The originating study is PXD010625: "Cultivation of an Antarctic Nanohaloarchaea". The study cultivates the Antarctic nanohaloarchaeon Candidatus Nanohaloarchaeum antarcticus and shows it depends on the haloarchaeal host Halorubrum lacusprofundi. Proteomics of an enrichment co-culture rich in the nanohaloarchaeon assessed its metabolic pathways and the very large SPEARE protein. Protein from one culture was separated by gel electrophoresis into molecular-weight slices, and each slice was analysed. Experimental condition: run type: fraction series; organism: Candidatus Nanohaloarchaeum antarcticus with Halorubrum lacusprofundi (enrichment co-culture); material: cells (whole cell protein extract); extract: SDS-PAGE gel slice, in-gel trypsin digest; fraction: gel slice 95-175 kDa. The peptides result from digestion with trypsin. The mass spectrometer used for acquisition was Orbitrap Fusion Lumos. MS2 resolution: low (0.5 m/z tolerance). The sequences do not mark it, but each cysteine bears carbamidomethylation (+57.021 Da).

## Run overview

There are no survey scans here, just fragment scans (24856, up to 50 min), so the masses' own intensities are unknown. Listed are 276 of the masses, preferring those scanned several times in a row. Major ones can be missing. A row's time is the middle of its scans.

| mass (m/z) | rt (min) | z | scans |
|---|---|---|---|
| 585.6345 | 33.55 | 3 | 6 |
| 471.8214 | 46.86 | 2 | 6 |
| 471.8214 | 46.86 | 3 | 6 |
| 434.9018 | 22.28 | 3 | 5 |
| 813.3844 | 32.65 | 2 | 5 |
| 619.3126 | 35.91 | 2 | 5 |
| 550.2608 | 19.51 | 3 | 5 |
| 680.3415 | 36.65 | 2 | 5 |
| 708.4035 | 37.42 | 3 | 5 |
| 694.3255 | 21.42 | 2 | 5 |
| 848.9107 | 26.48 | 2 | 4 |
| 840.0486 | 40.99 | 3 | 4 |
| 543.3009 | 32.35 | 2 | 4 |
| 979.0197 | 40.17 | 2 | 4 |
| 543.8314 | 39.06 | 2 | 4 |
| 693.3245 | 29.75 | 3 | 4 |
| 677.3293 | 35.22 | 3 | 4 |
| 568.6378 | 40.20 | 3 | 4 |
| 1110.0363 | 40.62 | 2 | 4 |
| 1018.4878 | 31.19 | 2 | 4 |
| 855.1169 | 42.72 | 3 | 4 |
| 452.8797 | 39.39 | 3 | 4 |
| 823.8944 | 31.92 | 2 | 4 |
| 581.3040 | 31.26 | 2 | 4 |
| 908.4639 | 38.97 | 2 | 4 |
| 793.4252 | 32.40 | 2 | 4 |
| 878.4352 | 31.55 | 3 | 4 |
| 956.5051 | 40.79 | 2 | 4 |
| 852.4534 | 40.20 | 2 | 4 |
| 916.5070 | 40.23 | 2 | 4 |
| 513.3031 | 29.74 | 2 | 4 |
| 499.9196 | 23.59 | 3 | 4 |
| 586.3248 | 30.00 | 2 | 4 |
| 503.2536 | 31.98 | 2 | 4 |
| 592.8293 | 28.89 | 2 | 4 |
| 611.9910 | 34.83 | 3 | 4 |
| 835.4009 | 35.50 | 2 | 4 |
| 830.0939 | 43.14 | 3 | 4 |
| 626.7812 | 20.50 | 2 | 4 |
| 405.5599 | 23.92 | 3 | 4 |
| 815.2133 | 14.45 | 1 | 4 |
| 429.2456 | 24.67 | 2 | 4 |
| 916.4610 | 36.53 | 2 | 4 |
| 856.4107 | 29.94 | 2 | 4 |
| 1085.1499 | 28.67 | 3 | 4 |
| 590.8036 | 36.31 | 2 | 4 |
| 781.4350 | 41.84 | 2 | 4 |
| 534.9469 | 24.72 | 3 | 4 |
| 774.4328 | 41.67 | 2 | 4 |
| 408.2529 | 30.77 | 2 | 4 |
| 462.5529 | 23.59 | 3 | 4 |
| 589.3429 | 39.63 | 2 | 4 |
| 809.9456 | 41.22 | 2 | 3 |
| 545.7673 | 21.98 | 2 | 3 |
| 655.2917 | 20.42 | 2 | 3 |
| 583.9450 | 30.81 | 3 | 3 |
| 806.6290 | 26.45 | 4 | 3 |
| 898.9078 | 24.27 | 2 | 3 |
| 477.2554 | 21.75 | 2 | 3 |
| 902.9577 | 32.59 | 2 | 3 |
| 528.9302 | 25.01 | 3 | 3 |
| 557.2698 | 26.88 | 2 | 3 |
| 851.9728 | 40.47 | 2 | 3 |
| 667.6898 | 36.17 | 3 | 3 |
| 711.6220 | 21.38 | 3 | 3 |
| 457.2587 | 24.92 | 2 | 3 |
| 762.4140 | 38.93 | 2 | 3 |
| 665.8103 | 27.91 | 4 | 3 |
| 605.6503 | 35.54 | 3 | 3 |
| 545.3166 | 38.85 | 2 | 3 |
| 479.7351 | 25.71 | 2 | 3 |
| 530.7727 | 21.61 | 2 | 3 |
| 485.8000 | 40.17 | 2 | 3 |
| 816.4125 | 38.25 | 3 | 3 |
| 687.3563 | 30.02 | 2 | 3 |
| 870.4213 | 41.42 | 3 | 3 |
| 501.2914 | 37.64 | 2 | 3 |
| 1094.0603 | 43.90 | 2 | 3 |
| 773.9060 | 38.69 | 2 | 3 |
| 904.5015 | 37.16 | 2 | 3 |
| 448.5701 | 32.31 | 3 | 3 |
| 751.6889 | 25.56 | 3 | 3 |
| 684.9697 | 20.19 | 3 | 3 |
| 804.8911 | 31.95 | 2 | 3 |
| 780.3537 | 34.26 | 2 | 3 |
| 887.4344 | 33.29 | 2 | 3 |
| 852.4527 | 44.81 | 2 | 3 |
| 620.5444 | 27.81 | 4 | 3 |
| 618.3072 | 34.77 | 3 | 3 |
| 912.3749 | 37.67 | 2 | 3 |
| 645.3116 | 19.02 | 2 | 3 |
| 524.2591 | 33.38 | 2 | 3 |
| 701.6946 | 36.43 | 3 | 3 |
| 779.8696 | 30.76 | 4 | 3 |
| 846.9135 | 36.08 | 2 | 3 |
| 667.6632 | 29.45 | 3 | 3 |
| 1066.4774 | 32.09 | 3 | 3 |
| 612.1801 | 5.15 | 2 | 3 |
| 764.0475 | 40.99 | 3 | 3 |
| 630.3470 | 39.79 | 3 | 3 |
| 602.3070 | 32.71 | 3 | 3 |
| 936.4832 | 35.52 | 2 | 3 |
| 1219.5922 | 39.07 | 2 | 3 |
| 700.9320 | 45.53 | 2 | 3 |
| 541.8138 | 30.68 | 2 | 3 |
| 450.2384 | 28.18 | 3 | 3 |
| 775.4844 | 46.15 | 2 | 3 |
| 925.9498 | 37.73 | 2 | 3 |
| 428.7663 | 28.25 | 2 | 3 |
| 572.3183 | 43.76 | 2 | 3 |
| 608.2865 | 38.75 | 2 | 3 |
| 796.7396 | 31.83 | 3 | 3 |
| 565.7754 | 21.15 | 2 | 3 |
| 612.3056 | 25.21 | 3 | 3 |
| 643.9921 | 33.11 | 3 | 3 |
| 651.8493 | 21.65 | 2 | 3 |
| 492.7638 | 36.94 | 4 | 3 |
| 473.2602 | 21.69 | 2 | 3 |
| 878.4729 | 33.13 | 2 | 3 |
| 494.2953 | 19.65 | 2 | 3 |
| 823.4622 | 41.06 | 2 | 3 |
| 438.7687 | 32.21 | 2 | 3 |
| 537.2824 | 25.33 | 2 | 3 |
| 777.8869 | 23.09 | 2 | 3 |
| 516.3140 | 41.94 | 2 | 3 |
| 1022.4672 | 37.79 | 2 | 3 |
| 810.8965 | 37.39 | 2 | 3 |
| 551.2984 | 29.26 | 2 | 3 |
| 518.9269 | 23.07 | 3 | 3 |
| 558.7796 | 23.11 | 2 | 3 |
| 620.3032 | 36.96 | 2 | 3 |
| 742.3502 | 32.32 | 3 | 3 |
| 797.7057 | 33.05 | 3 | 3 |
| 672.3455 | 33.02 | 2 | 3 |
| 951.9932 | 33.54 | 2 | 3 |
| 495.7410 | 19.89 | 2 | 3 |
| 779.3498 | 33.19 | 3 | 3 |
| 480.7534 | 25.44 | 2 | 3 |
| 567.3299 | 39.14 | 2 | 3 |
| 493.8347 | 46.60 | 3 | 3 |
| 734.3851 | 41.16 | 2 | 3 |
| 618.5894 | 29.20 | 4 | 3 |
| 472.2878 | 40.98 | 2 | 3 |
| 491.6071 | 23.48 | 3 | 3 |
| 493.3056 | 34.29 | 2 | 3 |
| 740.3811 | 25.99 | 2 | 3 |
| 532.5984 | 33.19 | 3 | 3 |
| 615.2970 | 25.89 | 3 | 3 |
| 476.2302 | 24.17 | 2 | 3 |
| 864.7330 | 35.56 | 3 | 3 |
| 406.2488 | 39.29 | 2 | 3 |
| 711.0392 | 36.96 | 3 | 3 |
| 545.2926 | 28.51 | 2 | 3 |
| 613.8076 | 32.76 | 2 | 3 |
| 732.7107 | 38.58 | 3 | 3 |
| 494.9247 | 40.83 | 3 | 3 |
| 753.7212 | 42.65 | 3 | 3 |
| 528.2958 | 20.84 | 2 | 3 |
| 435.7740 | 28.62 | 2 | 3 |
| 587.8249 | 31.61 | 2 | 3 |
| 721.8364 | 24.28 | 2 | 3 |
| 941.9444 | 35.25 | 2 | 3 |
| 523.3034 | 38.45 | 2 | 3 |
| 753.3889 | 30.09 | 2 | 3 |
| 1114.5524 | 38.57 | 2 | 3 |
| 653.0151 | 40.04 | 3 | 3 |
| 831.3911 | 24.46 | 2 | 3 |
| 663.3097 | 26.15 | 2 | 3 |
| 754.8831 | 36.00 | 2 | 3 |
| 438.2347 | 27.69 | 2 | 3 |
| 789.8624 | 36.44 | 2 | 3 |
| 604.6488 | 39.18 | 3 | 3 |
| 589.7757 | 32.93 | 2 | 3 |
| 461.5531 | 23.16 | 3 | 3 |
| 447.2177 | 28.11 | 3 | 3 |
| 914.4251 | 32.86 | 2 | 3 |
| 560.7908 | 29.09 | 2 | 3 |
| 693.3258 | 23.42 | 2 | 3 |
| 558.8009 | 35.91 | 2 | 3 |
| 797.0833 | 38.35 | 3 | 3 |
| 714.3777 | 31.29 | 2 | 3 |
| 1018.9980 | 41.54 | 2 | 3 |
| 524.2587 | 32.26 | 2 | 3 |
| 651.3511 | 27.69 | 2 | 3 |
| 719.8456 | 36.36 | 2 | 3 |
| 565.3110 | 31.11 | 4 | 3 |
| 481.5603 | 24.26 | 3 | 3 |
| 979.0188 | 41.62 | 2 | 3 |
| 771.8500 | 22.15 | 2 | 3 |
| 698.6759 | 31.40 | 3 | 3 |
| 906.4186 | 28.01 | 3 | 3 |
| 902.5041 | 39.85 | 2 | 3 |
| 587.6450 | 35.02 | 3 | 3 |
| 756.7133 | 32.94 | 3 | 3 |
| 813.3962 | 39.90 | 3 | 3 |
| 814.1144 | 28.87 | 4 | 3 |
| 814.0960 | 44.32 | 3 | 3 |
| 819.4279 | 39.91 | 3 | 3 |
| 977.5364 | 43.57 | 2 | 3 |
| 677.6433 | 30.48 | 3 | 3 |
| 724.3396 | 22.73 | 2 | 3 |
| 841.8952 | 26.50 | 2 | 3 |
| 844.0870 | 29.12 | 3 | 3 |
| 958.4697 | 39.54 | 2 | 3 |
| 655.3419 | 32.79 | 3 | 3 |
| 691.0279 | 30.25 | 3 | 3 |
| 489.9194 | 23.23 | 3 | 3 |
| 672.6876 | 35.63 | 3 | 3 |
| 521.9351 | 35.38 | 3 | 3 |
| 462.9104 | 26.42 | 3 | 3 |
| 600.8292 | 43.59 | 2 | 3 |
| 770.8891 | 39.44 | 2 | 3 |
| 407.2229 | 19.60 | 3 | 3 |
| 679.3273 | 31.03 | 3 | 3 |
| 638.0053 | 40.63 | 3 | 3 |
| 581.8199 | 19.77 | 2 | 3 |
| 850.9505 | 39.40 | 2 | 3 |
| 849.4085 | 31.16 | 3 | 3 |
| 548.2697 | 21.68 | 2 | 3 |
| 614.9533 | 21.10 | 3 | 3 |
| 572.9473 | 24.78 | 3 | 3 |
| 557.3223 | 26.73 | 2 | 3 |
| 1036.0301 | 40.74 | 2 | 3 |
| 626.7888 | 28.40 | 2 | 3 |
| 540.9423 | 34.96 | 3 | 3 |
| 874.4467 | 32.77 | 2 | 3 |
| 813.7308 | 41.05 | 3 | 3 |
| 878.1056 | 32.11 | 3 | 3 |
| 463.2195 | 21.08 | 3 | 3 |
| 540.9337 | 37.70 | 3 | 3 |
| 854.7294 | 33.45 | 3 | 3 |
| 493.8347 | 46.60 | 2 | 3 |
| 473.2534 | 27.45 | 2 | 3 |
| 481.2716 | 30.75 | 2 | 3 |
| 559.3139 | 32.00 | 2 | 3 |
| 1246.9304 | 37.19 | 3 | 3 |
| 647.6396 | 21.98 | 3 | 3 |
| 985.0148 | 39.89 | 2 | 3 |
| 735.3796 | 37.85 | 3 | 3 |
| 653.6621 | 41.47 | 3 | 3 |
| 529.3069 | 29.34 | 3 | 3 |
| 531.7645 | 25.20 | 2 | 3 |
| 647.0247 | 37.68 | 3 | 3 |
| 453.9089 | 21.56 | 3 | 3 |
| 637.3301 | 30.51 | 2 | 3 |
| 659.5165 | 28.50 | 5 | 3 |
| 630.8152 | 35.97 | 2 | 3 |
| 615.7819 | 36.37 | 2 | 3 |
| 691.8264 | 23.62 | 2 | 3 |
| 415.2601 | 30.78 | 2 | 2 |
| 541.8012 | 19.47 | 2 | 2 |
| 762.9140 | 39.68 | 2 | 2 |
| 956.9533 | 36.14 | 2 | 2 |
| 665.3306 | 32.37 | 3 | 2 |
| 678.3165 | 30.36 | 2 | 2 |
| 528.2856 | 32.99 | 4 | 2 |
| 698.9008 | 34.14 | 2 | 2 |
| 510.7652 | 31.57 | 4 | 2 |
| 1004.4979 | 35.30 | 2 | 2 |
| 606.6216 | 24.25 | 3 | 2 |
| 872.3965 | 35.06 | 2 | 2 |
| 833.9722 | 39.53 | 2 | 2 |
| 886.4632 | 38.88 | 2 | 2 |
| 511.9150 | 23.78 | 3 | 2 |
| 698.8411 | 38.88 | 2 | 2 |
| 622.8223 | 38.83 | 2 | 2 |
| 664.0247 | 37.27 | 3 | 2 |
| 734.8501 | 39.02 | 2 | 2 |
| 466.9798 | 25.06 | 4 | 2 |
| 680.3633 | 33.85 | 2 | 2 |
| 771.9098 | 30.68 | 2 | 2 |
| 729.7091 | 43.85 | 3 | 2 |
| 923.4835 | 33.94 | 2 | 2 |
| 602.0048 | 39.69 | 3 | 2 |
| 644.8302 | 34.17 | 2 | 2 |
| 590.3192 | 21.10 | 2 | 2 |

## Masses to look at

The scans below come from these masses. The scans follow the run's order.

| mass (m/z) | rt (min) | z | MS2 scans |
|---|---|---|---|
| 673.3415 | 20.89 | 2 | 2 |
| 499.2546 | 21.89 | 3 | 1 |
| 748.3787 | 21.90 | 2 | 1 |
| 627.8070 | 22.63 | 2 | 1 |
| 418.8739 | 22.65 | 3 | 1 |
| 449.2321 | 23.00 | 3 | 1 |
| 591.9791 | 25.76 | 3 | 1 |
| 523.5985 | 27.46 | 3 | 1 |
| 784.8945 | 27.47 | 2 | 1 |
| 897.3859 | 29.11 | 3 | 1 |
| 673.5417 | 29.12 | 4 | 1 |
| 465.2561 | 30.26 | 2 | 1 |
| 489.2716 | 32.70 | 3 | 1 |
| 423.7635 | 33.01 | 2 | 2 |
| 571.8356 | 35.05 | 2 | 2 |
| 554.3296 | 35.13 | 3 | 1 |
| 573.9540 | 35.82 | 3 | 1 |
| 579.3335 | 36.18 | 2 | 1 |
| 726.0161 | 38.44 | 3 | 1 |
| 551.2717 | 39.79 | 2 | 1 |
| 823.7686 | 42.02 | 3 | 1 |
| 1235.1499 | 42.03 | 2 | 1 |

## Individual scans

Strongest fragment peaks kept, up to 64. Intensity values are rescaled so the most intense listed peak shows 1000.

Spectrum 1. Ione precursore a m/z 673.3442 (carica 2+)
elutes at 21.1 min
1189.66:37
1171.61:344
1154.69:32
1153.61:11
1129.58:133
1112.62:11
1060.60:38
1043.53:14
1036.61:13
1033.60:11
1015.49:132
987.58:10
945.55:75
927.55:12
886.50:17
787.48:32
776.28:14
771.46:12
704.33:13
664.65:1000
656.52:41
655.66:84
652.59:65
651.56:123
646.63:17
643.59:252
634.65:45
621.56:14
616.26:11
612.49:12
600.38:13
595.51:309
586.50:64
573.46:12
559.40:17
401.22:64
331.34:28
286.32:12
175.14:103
Ions assigned:
175.14,y(1)+ +R
331.34,y(2)+ +R
559.40,y(4)+ +VE
945.55,y(8)+
1060.60,y(9)+ +D
1189.66,y(10)+ +E
595.51,y(10)++
401.22,b(3)+ +RED
787.48,b(7)+
886.50,b(8)+ +V
1015.49,b(9)+ +E
1171.61,b(10)+ +R
927.55,y(8)-H2O+
1153.61,b(10)-H2O+
1154.69,b(10)-NH3+
664.65,prec-H2O++
Proposed sequence: REDVTGEVERR
How sure: confident
Other candidates: none in contention

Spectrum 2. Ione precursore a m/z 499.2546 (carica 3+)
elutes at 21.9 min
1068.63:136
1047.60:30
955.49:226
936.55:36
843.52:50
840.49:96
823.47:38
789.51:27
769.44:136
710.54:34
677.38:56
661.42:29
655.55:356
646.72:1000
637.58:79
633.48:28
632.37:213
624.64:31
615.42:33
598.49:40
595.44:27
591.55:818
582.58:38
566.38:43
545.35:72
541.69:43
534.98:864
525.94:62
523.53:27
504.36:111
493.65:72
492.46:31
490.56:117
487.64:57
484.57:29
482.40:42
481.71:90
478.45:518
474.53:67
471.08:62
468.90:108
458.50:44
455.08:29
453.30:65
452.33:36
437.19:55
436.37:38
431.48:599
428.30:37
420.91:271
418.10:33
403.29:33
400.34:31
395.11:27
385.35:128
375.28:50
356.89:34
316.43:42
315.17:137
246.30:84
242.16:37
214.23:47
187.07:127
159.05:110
Ions assigned:
246.30,y(2)+ +AR
375.28,y(3)+ +E
504.36,y(4)+ +E
632.37,y(5)+ +K
769.44,y(6)+ +H
385.35,y(6)++
840.49,y(7)+ +A
420.91,y(7)++
955.49,y(8)+ +D
478.45,y(8)++
1068.63,y(9)+ +I
534.98,y(9)++
591.55,y(10)++ +I
655.55,y(11)++ +Q
187.07,b(2)+ +GE
315.17,b(3)+ +Q
428.30,b(4)+ +I
661.42,b(12)++
823.47,y(7)-NH3+
159.05,a(2)+
633.48,y(5)+ isotope
Proposed sequence: GEQIIDAHKEEAR
How sure: confident
Other candidates: none in contention

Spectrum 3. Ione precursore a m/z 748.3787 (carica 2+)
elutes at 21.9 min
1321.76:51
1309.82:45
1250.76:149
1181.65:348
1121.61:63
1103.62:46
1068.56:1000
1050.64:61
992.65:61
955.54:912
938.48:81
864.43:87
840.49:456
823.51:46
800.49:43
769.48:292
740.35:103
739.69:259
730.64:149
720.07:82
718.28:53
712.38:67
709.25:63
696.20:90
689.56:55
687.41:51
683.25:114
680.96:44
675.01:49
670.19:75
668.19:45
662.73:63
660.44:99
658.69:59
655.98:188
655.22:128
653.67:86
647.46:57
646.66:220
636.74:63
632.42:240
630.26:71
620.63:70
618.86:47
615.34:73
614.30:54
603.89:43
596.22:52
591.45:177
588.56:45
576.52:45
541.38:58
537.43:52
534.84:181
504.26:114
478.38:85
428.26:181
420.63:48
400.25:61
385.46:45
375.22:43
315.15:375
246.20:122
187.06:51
The same neutral mass as scan 2, in a different charge state and at about the same time. The peaks in common include that scan's y(6)+, y(6)++, y(7)+, y(8)+, y(8)++, y(9)+, y(9)++ and y(10)++.
Ions assigned:
246.20,y(2)+ +AR
375.22,y(3)+ +E
504.26,y(4)+ +E
632.42,y(5)+ +K
769.48,y(6)+ +H
385.46,y(6)++
840.49,y(7)+ +A
955.54,y(8)+ +D
478.38,y(8)++
1068.56,y(9)+ +I
534.84,y(9)++
1181.65,y(10)+ +I
591.45,y(10)++
1309.82,y(11)+ +Q
720.07,y(12)++ +E
187.06,b(2)+ +GE
315.15,b(3)+ +Q
428.26,b(4)+ +I
541.38,b(5)+ +I
864.43,b(8)+ +DAH
992.65,b(9)+ +K
1121.61,b(10)+ +E
1250.76,b(11)+ +E
1321.76,b(12)+ +A
614.30,y(5)-H2O+
615.34,y(5)-NH3+
823.51,y(7)-NH3+
938.48,y(8)-NH3+
1050.64,y(9)-H2O+
1103.62,b(10)-H2O+
400.25,a(4)+
739.69,prec-H2O++
Proposed sequence: GEQIIDAHKEEAR
How sure: confident
Other candidates: none in contention

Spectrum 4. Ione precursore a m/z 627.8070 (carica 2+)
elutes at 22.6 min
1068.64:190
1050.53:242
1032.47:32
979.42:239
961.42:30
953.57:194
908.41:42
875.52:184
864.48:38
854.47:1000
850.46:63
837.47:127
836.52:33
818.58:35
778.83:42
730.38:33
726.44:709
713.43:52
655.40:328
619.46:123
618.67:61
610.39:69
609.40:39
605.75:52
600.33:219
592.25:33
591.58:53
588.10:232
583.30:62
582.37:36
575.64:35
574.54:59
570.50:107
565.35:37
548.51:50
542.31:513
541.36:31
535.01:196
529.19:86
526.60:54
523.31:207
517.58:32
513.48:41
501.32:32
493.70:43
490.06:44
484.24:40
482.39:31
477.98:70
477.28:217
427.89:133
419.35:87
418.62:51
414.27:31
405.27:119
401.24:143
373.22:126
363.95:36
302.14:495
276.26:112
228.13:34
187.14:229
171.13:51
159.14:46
Ions assigned:
276.26,y(2)+ +TR
405.27,y(3)+ +E
542.31,y(4)+ +H
655.40,y(5)+ +I
726.44,y(6)+ +A
363.95,y(6)++
854.47,y(7)+ +Q
427.89,y(7)++
953.57,y(8)+ +V
477.28,y(8)++
1068.64,y(9)+ +D
535.01,y(9)++
570.50,y(10)++ +A
187.14,b(2)+ +DA
302.14,b(3)+ +D
401.24,b(4)+ +V
529.19,b(5)+ +Q
600.33,b(6)+ +A
713.43,b(7)+ +I
850.46,b(8)+ +H
979.42,b(9)+ +E
836.52,y(7)-H2O+
837.47,y(7)-NH3+
1050.53,y(9)-H2O+
582.37,b(6)-H2O+
583.30,b(6)-NH3+
961.42,b(9)-H2O+
159.14,a(2)+
373.22,a(4)+
501.32,a(5)+
Proposed sequence: DADVQAIHETR
How sure: confident
Other candidates: none in contention

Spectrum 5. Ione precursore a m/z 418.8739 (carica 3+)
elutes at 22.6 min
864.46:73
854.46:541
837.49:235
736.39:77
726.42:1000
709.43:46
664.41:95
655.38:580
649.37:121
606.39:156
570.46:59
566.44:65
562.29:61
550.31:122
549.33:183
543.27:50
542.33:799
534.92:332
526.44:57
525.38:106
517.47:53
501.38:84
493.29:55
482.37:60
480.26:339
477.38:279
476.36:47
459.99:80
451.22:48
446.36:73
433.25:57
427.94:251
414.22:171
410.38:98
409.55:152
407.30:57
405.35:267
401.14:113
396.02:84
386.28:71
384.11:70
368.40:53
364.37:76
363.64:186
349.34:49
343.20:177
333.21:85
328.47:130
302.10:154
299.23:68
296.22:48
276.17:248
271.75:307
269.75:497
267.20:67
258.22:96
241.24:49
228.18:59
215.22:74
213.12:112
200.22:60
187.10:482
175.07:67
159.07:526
The same neutral mass as scan 4, in a different charge state and at about the same time. Shared peaks include that scan's y(5)+, y(6)+, y(6)++, y(7)+, y(7)++, y(8)++, y(9)++ and y(10)++.
Ions assigned:
175.07,y(1)+ +R
276.17,y(2)+ +T
405.35,y(3)+ +E
542.33,y(4)+ +H
271.75,y(4)++
655.38,y(5)+ +I
328.47,y(5)++
726.42,y(6)+ +A
363.64,y(6)++
854.46,y(7)+ +Q
427.94,y(7)++
477.38,y(8)++ +V
534.92,y(9)++ +D
570.46,y(10)++ +A
187.10,b(2)+ +DA
302.10,b(3)+ +D
401.14,b(4)+ +V
258.22,y(2)-H2O+
709.43,y(6)-NH3+
837.49,y(7)-NH3+
159.07,a(2)+
543.27,y(4)+ isotope
Proposed sequence: DADVQAIHETR
How sure: confident
Other candidates: none in contention

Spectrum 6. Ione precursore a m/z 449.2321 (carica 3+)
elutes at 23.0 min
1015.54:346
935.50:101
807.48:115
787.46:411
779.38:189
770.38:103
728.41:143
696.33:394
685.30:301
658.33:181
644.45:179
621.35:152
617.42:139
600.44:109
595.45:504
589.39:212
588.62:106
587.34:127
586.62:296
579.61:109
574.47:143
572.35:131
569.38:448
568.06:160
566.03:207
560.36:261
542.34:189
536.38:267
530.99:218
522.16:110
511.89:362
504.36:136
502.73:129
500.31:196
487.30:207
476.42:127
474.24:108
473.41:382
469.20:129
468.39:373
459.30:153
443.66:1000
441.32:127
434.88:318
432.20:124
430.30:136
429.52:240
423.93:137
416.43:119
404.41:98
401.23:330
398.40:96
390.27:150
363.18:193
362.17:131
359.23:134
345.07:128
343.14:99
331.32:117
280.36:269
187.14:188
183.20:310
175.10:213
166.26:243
Same neutral mass as scan 1, in a different charge state, but 2 min later. Shared peaks include that scan's b(3)+, b(7)+, b(9)+, y(1)+, y(2)+ and y(10)++.
Ions assigned:
175.10,y(1)+ +R
331.32,y(2)+ +R
166.26,y(2)++
280.36,y(4)++ +VE
345.07,y(5)++ +E
423.93,y(7)++ +TG
473.41,y(8)++ +V
530.99,y(9)++ +D
595.45,y(10)++ +E
401.23,b(3)+ +RED
500.31,b(4)+ +V
658.33,b(6)+ +TG
787.46,b(7)+ +E
1015.54,b(9)+ +VE
542.34,y(4)-NH3+
728.41,y(6)-NH3+
434.88,b(8)-H2O++
586.62,b(10)++ or y(10)-H2O++
Proposed sequence: REDVTGEVERR
How sure: confident
Other candidates: none in contention

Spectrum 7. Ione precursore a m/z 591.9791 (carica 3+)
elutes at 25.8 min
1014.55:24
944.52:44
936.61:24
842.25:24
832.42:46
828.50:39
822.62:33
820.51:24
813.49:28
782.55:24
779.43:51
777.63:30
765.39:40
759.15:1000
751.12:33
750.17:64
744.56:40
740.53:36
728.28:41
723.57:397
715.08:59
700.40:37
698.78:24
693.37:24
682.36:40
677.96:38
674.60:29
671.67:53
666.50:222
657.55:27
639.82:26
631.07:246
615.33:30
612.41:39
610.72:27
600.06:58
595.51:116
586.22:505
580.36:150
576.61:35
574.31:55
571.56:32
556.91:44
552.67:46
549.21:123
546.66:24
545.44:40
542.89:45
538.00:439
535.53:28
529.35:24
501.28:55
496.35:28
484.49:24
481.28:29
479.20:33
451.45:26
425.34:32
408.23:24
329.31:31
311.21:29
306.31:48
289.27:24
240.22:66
Ions assigned:
481.28,y(7)++
538.00,y(8)++ +L
631.07,y(10)++ +AD
666.50,y(11)++ +A
723.57,y(12)++ +N
759.15,y(13)++ +A
549.21,y(14)+++ +K
329.31,b(3)+ +EKA
700.40,b(7)+
813.49,b(8)+ +L
311.21,b(3)-H2O+
595.51,y(9)++ or y(4)+
586.22,prec-H2O+++
Proposed sequence: EKANAADLPIREQYR
How sure: confident
Other candidates: none in contention

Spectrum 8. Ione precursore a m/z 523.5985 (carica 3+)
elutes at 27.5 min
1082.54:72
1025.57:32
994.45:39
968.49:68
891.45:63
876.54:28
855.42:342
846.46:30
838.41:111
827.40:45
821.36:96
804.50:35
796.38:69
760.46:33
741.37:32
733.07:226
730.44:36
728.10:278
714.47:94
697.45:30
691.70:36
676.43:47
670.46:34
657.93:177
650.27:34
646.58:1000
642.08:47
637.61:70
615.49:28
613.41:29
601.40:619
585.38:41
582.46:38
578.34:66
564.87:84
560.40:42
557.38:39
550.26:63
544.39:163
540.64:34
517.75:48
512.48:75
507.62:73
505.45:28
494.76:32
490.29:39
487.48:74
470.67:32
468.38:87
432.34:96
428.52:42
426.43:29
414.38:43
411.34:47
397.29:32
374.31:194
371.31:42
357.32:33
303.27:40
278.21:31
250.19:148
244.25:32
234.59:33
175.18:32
Ions assigned:
175.18,y(1)+ +R
303.27,y(2)+ +Q
374.31,y(3)+ +A
244.25,y(4)++ +L
544.39,y(5)+ +G
601.40,y(6)+ +G
714.47,y(7)+ +I
564.87,y(10)++ +REE
646.58,y(11)++ +Y
728.10,y(12)++ +Y
278.21,b(2)+ +NY
855.42,b(6)+
968.49,b(7)+ +I
1025.57,b(8)+ +G
1082.54,b(9)+ +G
838.41,b(6)-NH3+
250.19,a(2)+
Proposed sequence: NYYREEIGGLAQR
How sure: confident
Other candidates: none in contention

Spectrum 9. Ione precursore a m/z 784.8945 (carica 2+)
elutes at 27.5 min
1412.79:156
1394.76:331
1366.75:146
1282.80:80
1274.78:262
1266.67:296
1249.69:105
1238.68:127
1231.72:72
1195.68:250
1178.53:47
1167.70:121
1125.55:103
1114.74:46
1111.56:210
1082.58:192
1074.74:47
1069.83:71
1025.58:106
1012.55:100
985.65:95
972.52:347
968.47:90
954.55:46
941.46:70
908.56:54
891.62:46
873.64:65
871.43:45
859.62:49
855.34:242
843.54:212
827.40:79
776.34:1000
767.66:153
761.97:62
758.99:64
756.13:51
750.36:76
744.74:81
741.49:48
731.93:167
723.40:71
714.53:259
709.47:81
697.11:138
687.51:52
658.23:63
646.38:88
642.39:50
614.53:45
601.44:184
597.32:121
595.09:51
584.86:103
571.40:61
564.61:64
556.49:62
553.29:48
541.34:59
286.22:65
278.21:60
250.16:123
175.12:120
Same neutral mass as scan 8, at another charge and at about the same time. The peaks in common include scan 8's b(6)+, b(7)+, b(8)+, b(9)+, y(1)+, y(6)+, y(7)+ and y(11)++.
Ions assigned:
175.12,y(1)+ +R
601.44,y(6)+
714.53,y(7)+ +I
843.54,y(8)+ +E
972.52,y(9)+ +E
646.38,y(11)++ +YR
278.21,b(2)+ +NY
597.32,b(4)+ +YR
855.34,b(6)+ +EE
968.47,b(7)+ +I
1025.58,b(8)+ +G
1082.58,b(9)+ +G
1195.68,b(10)+ +L
1266.67,b(11)+ +A
1394.76,b(12)+ +Q
286.22,y(2)-NH3+
954.55,y(9)-H2O+
1111.56,y(10)-NH3+
1274.78,y(11)-NH3+
709.47,b(5)-NH3+
1178.53,b(10)-NH3+
1249.69,b(11)-NH3+
250.16,a(2)+
827.40,a(6)+
1167.70,a(10)+
1238.68,a(11)+
1366.75,a(12)+
776.34,prec-H2O++
Proposed sequence: NYYREEIGGLAQR
How sure: confident
Other candidates: none in contention

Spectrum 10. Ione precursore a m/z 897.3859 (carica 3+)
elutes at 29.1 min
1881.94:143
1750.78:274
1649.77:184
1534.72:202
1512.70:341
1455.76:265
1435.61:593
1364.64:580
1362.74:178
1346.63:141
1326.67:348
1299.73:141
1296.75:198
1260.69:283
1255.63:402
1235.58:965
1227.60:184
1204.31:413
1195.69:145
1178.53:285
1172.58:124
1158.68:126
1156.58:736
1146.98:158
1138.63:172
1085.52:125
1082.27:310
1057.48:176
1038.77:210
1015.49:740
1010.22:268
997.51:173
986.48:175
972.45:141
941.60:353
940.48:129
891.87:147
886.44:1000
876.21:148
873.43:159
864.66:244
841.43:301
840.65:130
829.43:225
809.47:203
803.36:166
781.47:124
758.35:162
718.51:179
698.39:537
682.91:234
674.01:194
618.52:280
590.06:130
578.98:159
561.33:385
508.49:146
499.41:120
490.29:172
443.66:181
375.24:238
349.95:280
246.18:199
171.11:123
Ions assigned:
246.18,y(2)+ +AR
375.24,y(3)+ +E
490.29,y(4)+ +D
561.33,y(5)+ +A
698.39,y(6)+ +H
349.95,y(6)++
829.43,y(7)+ +M
886.44,y(8)+ +G
443.66,y(8)++
1015.49,y(9)+ +E
508.49,y(9)++
1178.53,y(10)+ +Y
590.06,y(10)++
1235.58,y(11)+ +G
618.52,y(11)++
1364.64,y(12)+ +E
682.91,y(12)++
1435.61,y(13)+ +A
718.51,y(13)++
1534.72,y(14)+ +V
1649.77,y(15)+ +D
1750.78,y(16)+ +T
876.21,y(16)++
1881.94,y(17)+ +M
941.60,y(17)++
1010.22,y(18)++ +H
1038.77,y(19)++ +G
1082.27,y(20)++ +S
1204.31,y(22)++ +DE
803.36,y(22)+++
1260.69,y(23)++ +I
864.66,y(24)+++ +A
171.11,b(2)+ +VA
809.47,b(8)+
940.48,b(9)+ +M
1156.58,b(11)+ +TD
578.98,b(11)++
1255.63,b(12)+ +V
1326.67,b(13)+ +A
1455.76,b(14)+ +E
1512.70,b(15)+ +G
1158.68,b(22)++
1346.63,y(12)-H2O+
1138.63,b(11)-H2O+
781.47,a(8)+
674.01,y(18)+++ or y(12)-H2O++
Proposed sequence: VAIDESGHMTDVAEGYEGMHADEAR
How sure: confident
Other candidates: none in contention

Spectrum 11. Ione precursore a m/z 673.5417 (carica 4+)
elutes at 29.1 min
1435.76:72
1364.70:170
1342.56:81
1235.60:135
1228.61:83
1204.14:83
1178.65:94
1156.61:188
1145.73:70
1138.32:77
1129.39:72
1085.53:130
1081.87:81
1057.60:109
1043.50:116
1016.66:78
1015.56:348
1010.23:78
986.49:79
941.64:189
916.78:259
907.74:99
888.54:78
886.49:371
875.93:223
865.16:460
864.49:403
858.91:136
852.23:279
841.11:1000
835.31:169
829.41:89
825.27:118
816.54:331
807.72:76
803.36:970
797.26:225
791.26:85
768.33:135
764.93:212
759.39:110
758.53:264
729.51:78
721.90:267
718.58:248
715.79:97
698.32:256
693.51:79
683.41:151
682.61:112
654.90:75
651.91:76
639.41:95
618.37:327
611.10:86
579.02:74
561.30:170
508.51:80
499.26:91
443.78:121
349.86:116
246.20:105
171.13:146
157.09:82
Ions assigned:
246.20,y(2)+ +AR
561.30,y(5)+ +ADE
698.32,y(6)+ +H
349.86,y(6)++
829.41,y(7)+ +M
886.49,y(8)+ +G
443.78,y(8)++
1015.56,y(9)+ +E
508.51,y(9)++
1178.65,y(10)+ +Y
1235.60,y(11)+ +G
618.37,y(11)++
1364.70,y(12)+ +E
1435.76,y(13)+ +A
718.58,y(13)++
768.33,y(14)++ +V
825.27,y(15)++ +D
875.93,y(16)++ +T
941.64,y(17)++ +M
1010.23,y(18)++ +H
1081.87,y(20)++ +SG
721.90,y(20)+++
764.93,y(21)+++ +E
1204.14,y(22)++ +D
803.36,y(22)+++
841.11,y(23)+++ +I
864.49,y(24)+++ +A
171.13,b(2)+ +VA
1156.61,b(11)+
579.02,b(11)++
654.90,b(13)-H2O++
1016.66,y(9)+ isotope
Proposed sequence: VAIDESGHMTDVAEGYEGMHADEAR picked at isotope +1
How sure: confident
Other candidates: none in contention

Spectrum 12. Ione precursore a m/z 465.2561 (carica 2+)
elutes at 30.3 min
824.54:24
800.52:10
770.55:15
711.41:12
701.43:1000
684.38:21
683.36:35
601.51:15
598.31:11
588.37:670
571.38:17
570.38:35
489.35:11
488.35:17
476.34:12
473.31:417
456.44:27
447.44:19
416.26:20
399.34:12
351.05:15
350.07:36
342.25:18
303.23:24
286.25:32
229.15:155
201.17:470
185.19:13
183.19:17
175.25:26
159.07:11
Ions assigned:
175.25,y(1)+ +R
303.23,y(2)+ +Q
416.26,y(3)+ +L
473.31,y(4)+ +G
588.37,y(5)+ +D
701.43,y(6)+ +I
229.15,b(2)+ +DI
570.38,y(5)-H2O+
683.36,y(6)-H2O+
201.17,a(2)+
Proposed sequence: DIIDGLQR
How sure: fairly confident
Other candidates: none in contention

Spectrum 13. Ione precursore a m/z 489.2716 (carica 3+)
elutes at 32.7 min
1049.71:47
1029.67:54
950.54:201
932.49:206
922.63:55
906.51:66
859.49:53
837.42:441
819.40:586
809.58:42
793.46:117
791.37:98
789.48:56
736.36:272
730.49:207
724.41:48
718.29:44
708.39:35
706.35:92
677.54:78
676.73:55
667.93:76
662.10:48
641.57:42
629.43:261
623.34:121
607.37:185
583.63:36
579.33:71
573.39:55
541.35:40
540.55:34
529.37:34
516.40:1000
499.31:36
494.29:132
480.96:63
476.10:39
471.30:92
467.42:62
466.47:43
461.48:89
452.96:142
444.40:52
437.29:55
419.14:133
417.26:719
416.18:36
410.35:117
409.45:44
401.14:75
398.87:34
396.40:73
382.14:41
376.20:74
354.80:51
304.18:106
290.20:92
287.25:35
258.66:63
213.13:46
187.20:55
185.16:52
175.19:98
Ions assigned: no ion series assigned
Proposed sequence: no reliable match

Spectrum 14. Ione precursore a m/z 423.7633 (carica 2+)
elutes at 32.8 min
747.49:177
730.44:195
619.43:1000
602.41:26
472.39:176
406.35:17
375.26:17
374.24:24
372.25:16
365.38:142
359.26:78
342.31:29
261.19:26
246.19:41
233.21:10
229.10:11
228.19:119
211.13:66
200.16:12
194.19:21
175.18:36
Ions assigned:
175.18,y(1)+ +R
246.19,y(2)+ +A
359.26,y(3)+ +L
472.39,y(4)+ +L
619.43,y(5)+ +F
747.49,y(6)+ +Q
374.24,y(6)++
228.19,b(2)+ +VQ
342.31,y(3)-NH3+
602.41,y(5)-NH3+
730.44,y(6)-NH3+
211.13,b(2)-NH3+
200.16,a(2)+
Proposed sequence: VQFLLAR
How sure: confident
Other candidates: none in contention

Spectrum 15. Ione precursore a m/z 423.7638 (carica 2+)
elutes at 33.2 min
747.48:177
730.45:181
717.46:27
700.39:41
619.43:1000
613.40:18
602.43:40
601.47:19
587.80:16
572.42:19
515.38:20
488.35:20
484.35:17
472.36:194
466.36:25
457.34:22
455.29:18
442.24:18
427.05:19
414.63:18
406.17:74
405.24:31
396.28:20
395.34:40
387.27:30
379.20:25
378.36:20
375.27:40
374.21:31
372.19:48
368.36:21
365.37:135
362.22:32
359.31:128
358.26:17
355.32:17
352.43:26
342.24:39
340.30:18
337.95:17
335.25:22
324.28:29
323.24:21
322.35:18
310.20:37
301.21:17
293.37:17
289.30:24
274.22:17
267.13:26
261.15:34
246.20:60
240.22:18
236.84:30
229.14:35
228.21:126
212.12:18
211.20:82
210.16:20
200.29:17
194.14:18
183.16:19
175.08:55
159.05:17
Same precursor as scan 14 and at about the same time. Shared peaks include scan 14's b(2)+, y(1)+, y(2)+, y(3)+, y(4)+, y(5)+ and y(6)+.
Ions assigned:
175.08,y(1)+ +R
246.20,y(2)+ +A
359.31,y(3)+ +L
472.36,y(4)+ +L
619.43,y(5)+ +F
310.20,y(5)++
747.48,y(6)+ +Q
228.21,b(2)+ +VQ
375.27,b(3)+ +F
488.35,b(4)+ +L
342.24,y(3)-NH3+
602.43,y(5)-NH3+
730.45,y(6)-NH3+
210.16,b(2)-H2O+
211.20,b(2)-NH3+
Proposed sequence: VQFLLAR
How sure: confident
Other candidates: none in contention

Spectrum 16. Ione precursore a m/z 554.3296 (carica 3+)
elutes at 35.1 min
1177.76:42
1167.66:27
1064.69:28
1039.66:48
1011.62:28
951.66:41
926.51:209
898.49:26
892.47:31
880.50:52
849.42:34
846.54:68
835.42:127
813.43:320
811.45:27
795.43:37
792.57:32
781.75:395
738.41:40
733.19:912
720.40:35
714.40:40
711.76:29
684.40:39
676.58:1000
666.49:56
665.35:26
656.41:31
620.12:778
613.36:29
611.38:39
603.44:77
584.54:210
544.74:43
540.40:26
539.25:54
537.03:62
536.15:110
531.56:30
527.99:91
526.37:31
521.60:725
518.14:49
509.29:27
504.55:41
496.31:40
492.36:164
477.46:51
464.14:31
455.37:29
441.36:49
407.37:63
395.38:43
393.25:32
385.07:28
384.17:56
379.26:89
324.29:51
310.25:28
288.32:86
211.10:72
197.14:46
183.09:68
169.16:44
Ions assigned:
288.32,y(2)+ +LR
611.38,y(5)+ +PPE
477.46,y(8)++ +ADR
527.99,y(9)++ +T
1167.66,y(10)+ +L
584.54,y(10)++
620.12,y(11)++ +A
676.58,y(12)++ +L
733.19,y(13)++ +L
781.75,y(14)++ +P
521.60,y(14)+++
197.14,b(2)+ +VP
310.25,b(3)+ +L
496.31,y(4)-H2O+
169.16,a(2)+
Proposed sequence: VPLLALTADRPPELR
How sure: confident
Other candidates: none in contention

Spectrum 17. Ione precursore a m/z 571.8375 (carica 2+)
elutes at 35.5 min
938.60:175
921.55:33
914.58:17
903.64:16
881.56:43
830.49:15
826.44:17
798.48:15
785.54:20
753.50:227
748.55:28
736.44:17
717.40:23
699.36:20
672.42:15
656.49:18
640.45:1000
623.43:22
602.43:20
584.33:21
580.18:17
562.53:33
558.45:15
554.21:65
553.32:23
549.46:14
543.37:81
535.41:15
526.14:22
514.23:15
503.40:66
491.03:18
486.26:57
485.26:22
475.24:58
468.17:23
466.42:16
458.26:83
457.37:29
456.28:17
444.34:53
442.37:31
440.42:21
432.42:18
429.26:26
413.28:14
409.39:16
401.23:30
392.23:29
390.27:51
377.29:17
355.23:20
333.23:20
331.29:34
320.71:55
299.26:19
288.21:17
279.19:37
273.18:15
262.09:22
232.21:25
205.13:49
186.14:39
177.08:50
Ions assigned:
232.21,y(2)+ +GR
331.29,y(3)+ +V
444.34,y(4)+ +I
543.37,y(5)+ +V
640.45,y(6)+ +P
320.71,y(6)++
753.50,y(7)+ +L
881.56,y(8)+ +Q
938.60,y(9)+ +G
205.13,b(2)+ +GF
262.09,b(3)+ +G
390.27,b(4)+ +Q
503.40,b(5)+ +L
699.36,b(7)+ +PV
623.43,y(6)-NH3+
921.55,y(9)-NH3+
485.26,b(5)-H2O+
486.26,b(5)-NH3+
177.08,a(2)+
Proposed sequence: GFGQLPVIVGR
How sure: confident
Other candidates: none in contention

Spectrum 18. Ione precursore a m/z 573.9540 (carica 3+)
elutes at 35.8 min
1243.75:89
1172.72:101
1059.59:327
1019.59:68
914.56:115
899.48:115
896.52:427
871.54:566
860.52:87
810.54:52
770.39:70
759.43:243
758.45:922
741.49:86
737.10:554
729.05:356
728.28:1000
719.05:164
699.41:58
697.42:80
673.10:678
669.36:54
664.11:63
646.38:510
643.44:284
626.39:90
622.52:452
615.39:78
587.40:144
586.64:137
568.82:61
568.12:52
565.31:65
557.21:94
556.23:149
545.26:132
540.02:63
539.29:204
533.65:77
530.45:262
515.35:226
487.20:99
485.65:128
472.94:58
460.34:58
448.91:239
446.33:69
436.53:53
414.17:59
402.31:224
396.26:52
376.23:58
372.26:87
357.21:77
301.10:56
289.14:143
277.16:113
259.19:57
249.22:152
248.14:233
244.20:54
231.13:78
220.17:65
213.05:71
Ions assigned:
446.33,y(4)+
646.38,y(6)+ +AE
896.52,y(8)+ +HI
448.91,y(8)++
1059.59,y(9)+ +Y
530.45,y(9)++
1172.72,y(10)+ +L
1243.75,y(11)+ +A
622.52,y(11)++
673.10,y(12)++ +T
737.10,y(13)++ +Q
545.26,y(14)+++ +C
248.14,b(2)+ +SC
376.23,b(3)+ +Q
244.20,y(2)-H2O+
357.21,y(3)-H2O+
741.49,y(7)-H2O+
220.17,a(2)+
568.12,prec-H2O+++
Proposed sequence: SCQTALYHIAEALSR
How sure: confident
Other candidates: none in contention

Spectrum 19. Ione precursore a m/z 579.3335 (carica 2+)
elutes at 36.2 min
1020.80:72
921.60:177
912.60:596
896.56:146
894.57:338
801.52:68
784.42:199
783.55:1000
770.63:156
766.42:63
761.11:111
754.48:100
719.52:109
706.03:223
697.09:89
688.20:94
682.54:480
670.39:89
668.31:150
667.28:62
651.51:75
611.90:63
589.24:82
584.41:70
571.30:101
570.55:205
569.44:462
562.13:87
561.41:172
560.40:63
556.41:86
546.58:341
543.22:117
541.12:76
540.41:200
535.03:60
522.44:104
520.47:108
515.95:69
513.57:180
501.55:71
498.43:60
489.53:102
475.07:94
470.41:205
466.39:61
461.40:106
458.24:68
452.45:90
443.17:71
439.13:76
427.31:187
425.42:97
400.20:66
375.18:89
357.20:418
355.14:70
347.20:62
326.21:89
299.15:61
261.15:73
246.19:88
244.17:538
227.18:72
Ions assigned:
244.17,y(2)+ +PK
357.20,y(3)+ +L
470.41,y(4)+ +L
569.44,y(5)+ +V
682.54,y(6)+ +L
783.55,y(7)+ +T
912.60,y(8)+ +E
522.44,y(9)++ +M
246.19,b(3)+ +GGM
375.18,b(4)+ +E
589.24,b(6)+ +TL
801.52,b(8)+ +VL
227.18,y(2)-NH3+
458.24,b(5)-H2O+
670.39,b(7)-H2O+
896.56,b(9)-H2O+
347.20,a(4)+
784.42,y(7)+ isotope
Proposed sequence: GGMETLVLLPK
How sure: confident
Other candidates: none in contention

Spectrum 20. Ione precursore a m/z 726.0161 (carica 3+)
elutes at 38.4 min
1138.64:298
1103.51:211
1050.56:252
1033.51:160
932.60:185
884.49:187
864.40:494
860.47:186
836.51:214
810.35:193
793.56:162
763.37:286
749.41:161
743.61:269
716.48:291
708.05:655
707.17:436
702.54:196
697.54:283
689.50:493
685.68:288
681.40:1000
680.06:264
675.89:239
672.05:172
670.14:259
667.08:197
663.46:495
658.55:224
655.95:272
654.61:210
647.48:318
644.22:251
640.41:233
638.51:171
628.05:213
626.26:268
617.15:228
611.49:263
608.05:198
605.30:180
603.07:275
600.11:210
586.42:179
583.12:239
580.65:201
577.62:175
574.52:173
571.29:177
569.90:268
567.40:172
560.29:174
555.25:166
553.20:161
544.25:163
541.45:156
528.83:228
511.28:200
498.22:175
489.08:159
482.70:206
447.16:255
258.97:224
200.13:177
Ions assigned:
447.16,y(4)+
763.37,y(7)+ +NSD
864.40,y(8)+ +T
1050.56,y(9)+ +W
810.35,b(8)+
707.17,b(13)++
544.25,y(5)-H2O+
793.56,b(8)-NH3+
647.48,b(12)-H2O++
200.13,a(2)+
Proposed sequence: NILELAGVEDAWTNSDGNTR picked at isotope +1
How sure: fairly confident
Other candidates: none in contention

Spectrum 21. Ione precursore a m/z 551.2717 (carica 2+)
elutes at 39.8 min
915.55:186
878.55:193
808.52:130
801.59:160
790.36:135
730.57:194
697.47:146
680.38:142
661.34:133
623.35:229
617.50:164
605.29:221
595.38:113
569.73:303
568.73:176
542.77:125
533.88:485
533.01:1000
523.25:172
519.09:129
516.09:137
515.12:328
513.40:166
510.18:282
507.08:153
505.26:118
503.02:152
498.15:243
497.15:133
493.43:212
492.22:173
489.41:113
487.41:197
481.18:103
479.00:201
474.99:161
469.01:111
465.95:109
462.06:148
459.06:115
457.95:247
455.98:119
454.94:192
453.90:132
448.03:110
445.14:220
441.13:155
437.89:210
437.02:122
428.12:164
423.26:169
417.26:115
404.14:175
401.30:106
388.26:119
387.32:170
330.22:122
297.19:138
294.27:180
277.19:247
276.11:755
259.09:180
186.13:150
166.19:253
Ions assigned:
166.19,y(1)+ +F
294.27,y(2)+ +Q
276.11,b(2)+ +FQ
423.26,b(3)+ +F
510.18,b(4)+ +S
623.35,b(5)+ +L
680.38,b(6)+ +G
404.14,y(3)-H2O+
259.09,b(2)-NH3+
492.22,b(4)-H2O+
605.29,b(5)-H2O+
790.36,b(7)-H2O+
Proposed sequence: FQFSLGQQF
How sure: fairly confident
Other candidates: none in contention

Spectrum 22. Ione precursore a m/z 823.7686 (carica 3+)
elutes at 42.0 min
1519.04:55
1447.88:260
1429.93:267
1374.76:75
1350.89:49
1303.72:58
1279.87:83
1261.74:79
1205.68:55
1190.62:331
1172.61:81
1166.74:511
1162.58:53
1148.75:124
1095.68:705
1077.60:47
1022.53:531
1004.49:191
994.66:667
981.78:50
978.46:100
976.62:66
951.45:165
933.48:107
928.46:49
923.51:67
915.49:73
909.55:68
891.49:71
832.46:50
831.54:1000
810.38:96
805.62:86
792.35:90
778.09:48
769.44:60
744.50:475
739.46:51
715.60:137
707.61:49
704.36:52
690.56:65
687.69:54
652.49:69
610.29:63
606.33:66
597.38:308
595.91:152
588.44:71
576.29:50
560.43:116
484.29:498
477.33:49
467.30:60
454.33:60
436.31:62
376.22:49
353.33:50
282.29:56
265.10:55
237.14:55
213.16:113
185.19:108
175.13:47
Ions assigned:
175.13,y(1)+ +R
484.29,y(4)+ +PIV
597.38,y(5)+ +L
744.50,y(6)+ +F
831.54,y(7)+ +S
994.66,y(8)+ +Y
1095.68,y(9)+ +T
1166.74,y(10)+ +A
1279.87,y(11)+ +L
1350.89,y(12)+ +A
1447.88,y(13)+ +P
1519.04,y(14)+ +A
213.16,b(2)+ +IV
376.22,b(3)+ +Y
477.33,b(4)+ +T
606.33,b(5)+ +E
951.45,b(8)+ +TDE
1022.53,b(9)+ +A
560.43,b(10)++ +P
1190.62,b(11)+ +A
595.91,b(11)++
1303.72,b(12)+ +L
652.49,b(12)++
1374.76,b(13)+ +A
467.30,y(4)-NH3+
976.62,y(8)-H2O+
1077.60,y(9)-H2O+
1261.74,y(11)-H2O+
1429.93,y(13)-H2O+
715.60,y(13)-H2O++
588.44,b(5)-H2O+
933.48,b(8)-H2O+
1004.49,b(9)-H2O+
1172.61,b(11)-H2O+
185.19,a(2)+
832.46,y(7)+ isotope
Proposed sequence: IVYTETDEAPALATYSFLPIVR
How sure: confident
Other candidates: none in contention

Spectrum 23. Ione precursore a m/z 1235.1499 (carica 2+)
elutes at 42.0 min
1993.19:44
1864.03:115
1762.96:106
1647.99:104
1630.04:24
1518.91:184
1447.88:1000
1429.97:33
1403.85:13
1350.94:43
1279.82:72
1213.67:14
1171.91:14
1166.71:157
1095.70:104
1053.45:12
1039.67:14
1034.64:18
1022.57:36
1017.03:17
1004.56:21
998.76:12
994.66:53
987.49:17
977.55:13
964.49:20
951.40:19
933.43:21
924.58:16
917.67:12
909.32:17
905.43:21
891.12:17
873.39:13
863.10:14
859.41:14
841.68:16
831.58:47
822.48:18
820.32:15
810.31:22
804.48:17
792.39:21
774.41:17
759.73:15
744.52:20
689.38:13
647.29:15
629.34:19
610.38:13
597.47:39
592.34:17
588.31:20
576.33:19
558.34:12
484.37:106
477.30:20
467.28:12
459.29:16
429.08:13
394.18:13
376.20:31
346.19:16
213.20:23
Same neutral mass as scan 22, in a different charge state and at about the same time. Shared peaks include that scan's y(7)+, y(8)+, y(9)+, y(10)+, y(11)+, y(12)+, y(13)+ and y(14)+.
Ions assigned:
484.37,y(4)+
597.47,y(5)+ +L
744.52,y(6)+ +F
831.58,y(7)+ +S
994.66,y(8)+ +Y
1095.70,y(9)+ +T
1166.71,y(10)+ +A
1279.82,y(11)+ +L
1350.94,y(12)+ +A
1447.88,y(13)+ +P
1518.91,y(14)+ +A
1647.99,y(15)+ +E
1762.96,y(16)+ +D
1864.03,y(17)+ +T
1993.19,y(18)+ +E
213.20,b(2)+ +IV
376.20,b(3)+ +Y
477.30,b(4)+ +T
822.48,b(7)+ +ETD
1022.57,b(9)+ +EA
1429.97,y(13)-H2O+
1630.04,y(15)-H2O+
588.31,b(5)-H2O+
933.43,b(8)-H2O+
1004.56,b(9)-H2O+
Proposed sequence: IVYTETDEAPALATYSFLPIVR
How sure: confident
Other candidates: none in contention

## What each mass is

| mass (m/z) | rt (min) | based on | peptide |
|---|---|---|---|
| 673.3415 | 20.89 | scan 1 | REDVTGEVERR |
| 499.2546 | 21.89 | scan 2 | GEQIIDAHKEEAR |
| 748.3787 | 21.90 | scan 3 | GEQIIDAHKEEAR |
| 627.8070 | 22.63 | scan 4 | DADVQAIHETR |
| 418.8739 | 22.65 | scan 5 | DADVQAIHETR |
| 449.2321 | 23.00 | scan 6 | REDVTGEVERR |
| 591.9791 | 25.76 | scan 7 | EKANAADLPIREQYR |
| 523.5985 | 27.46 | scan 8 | NYYREEIGGLAQR |
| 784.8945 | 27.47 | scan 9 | NYYREEIGGLAQR |
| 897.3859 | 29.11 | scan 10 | VAIDESGHMTDVAEGYEGMHADEAR |
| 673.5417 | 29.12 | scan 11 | VAIDESGHMTDVAEGYEGMHADEAR picked at isotope +1 |
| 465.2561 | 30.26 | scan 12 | DIIDGLQR |
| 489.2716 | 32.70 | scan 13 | unknown |
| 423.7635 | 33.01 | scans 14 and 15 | VQFLLAR |
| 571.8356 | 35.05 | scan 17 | GFGQLPVIVGR |
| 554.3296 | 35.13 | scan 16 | VPLLALTADRPPELR |
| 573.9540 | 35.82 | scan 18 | SCQTALYHIAEALSR |
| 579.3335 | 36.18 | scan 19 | GGMETLVLLPK |
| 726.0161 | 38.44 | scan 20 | NILELAGVEDAWTNSDGNTR picked at isotope +1 |
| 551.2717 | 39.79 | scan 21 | FQFSLGQQF |
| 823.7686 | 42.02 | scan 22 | IVYTETDEAPALATYSFLPIVR |
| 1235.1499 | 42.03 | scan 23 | IVYTETDEAPALATYSFLPIVR |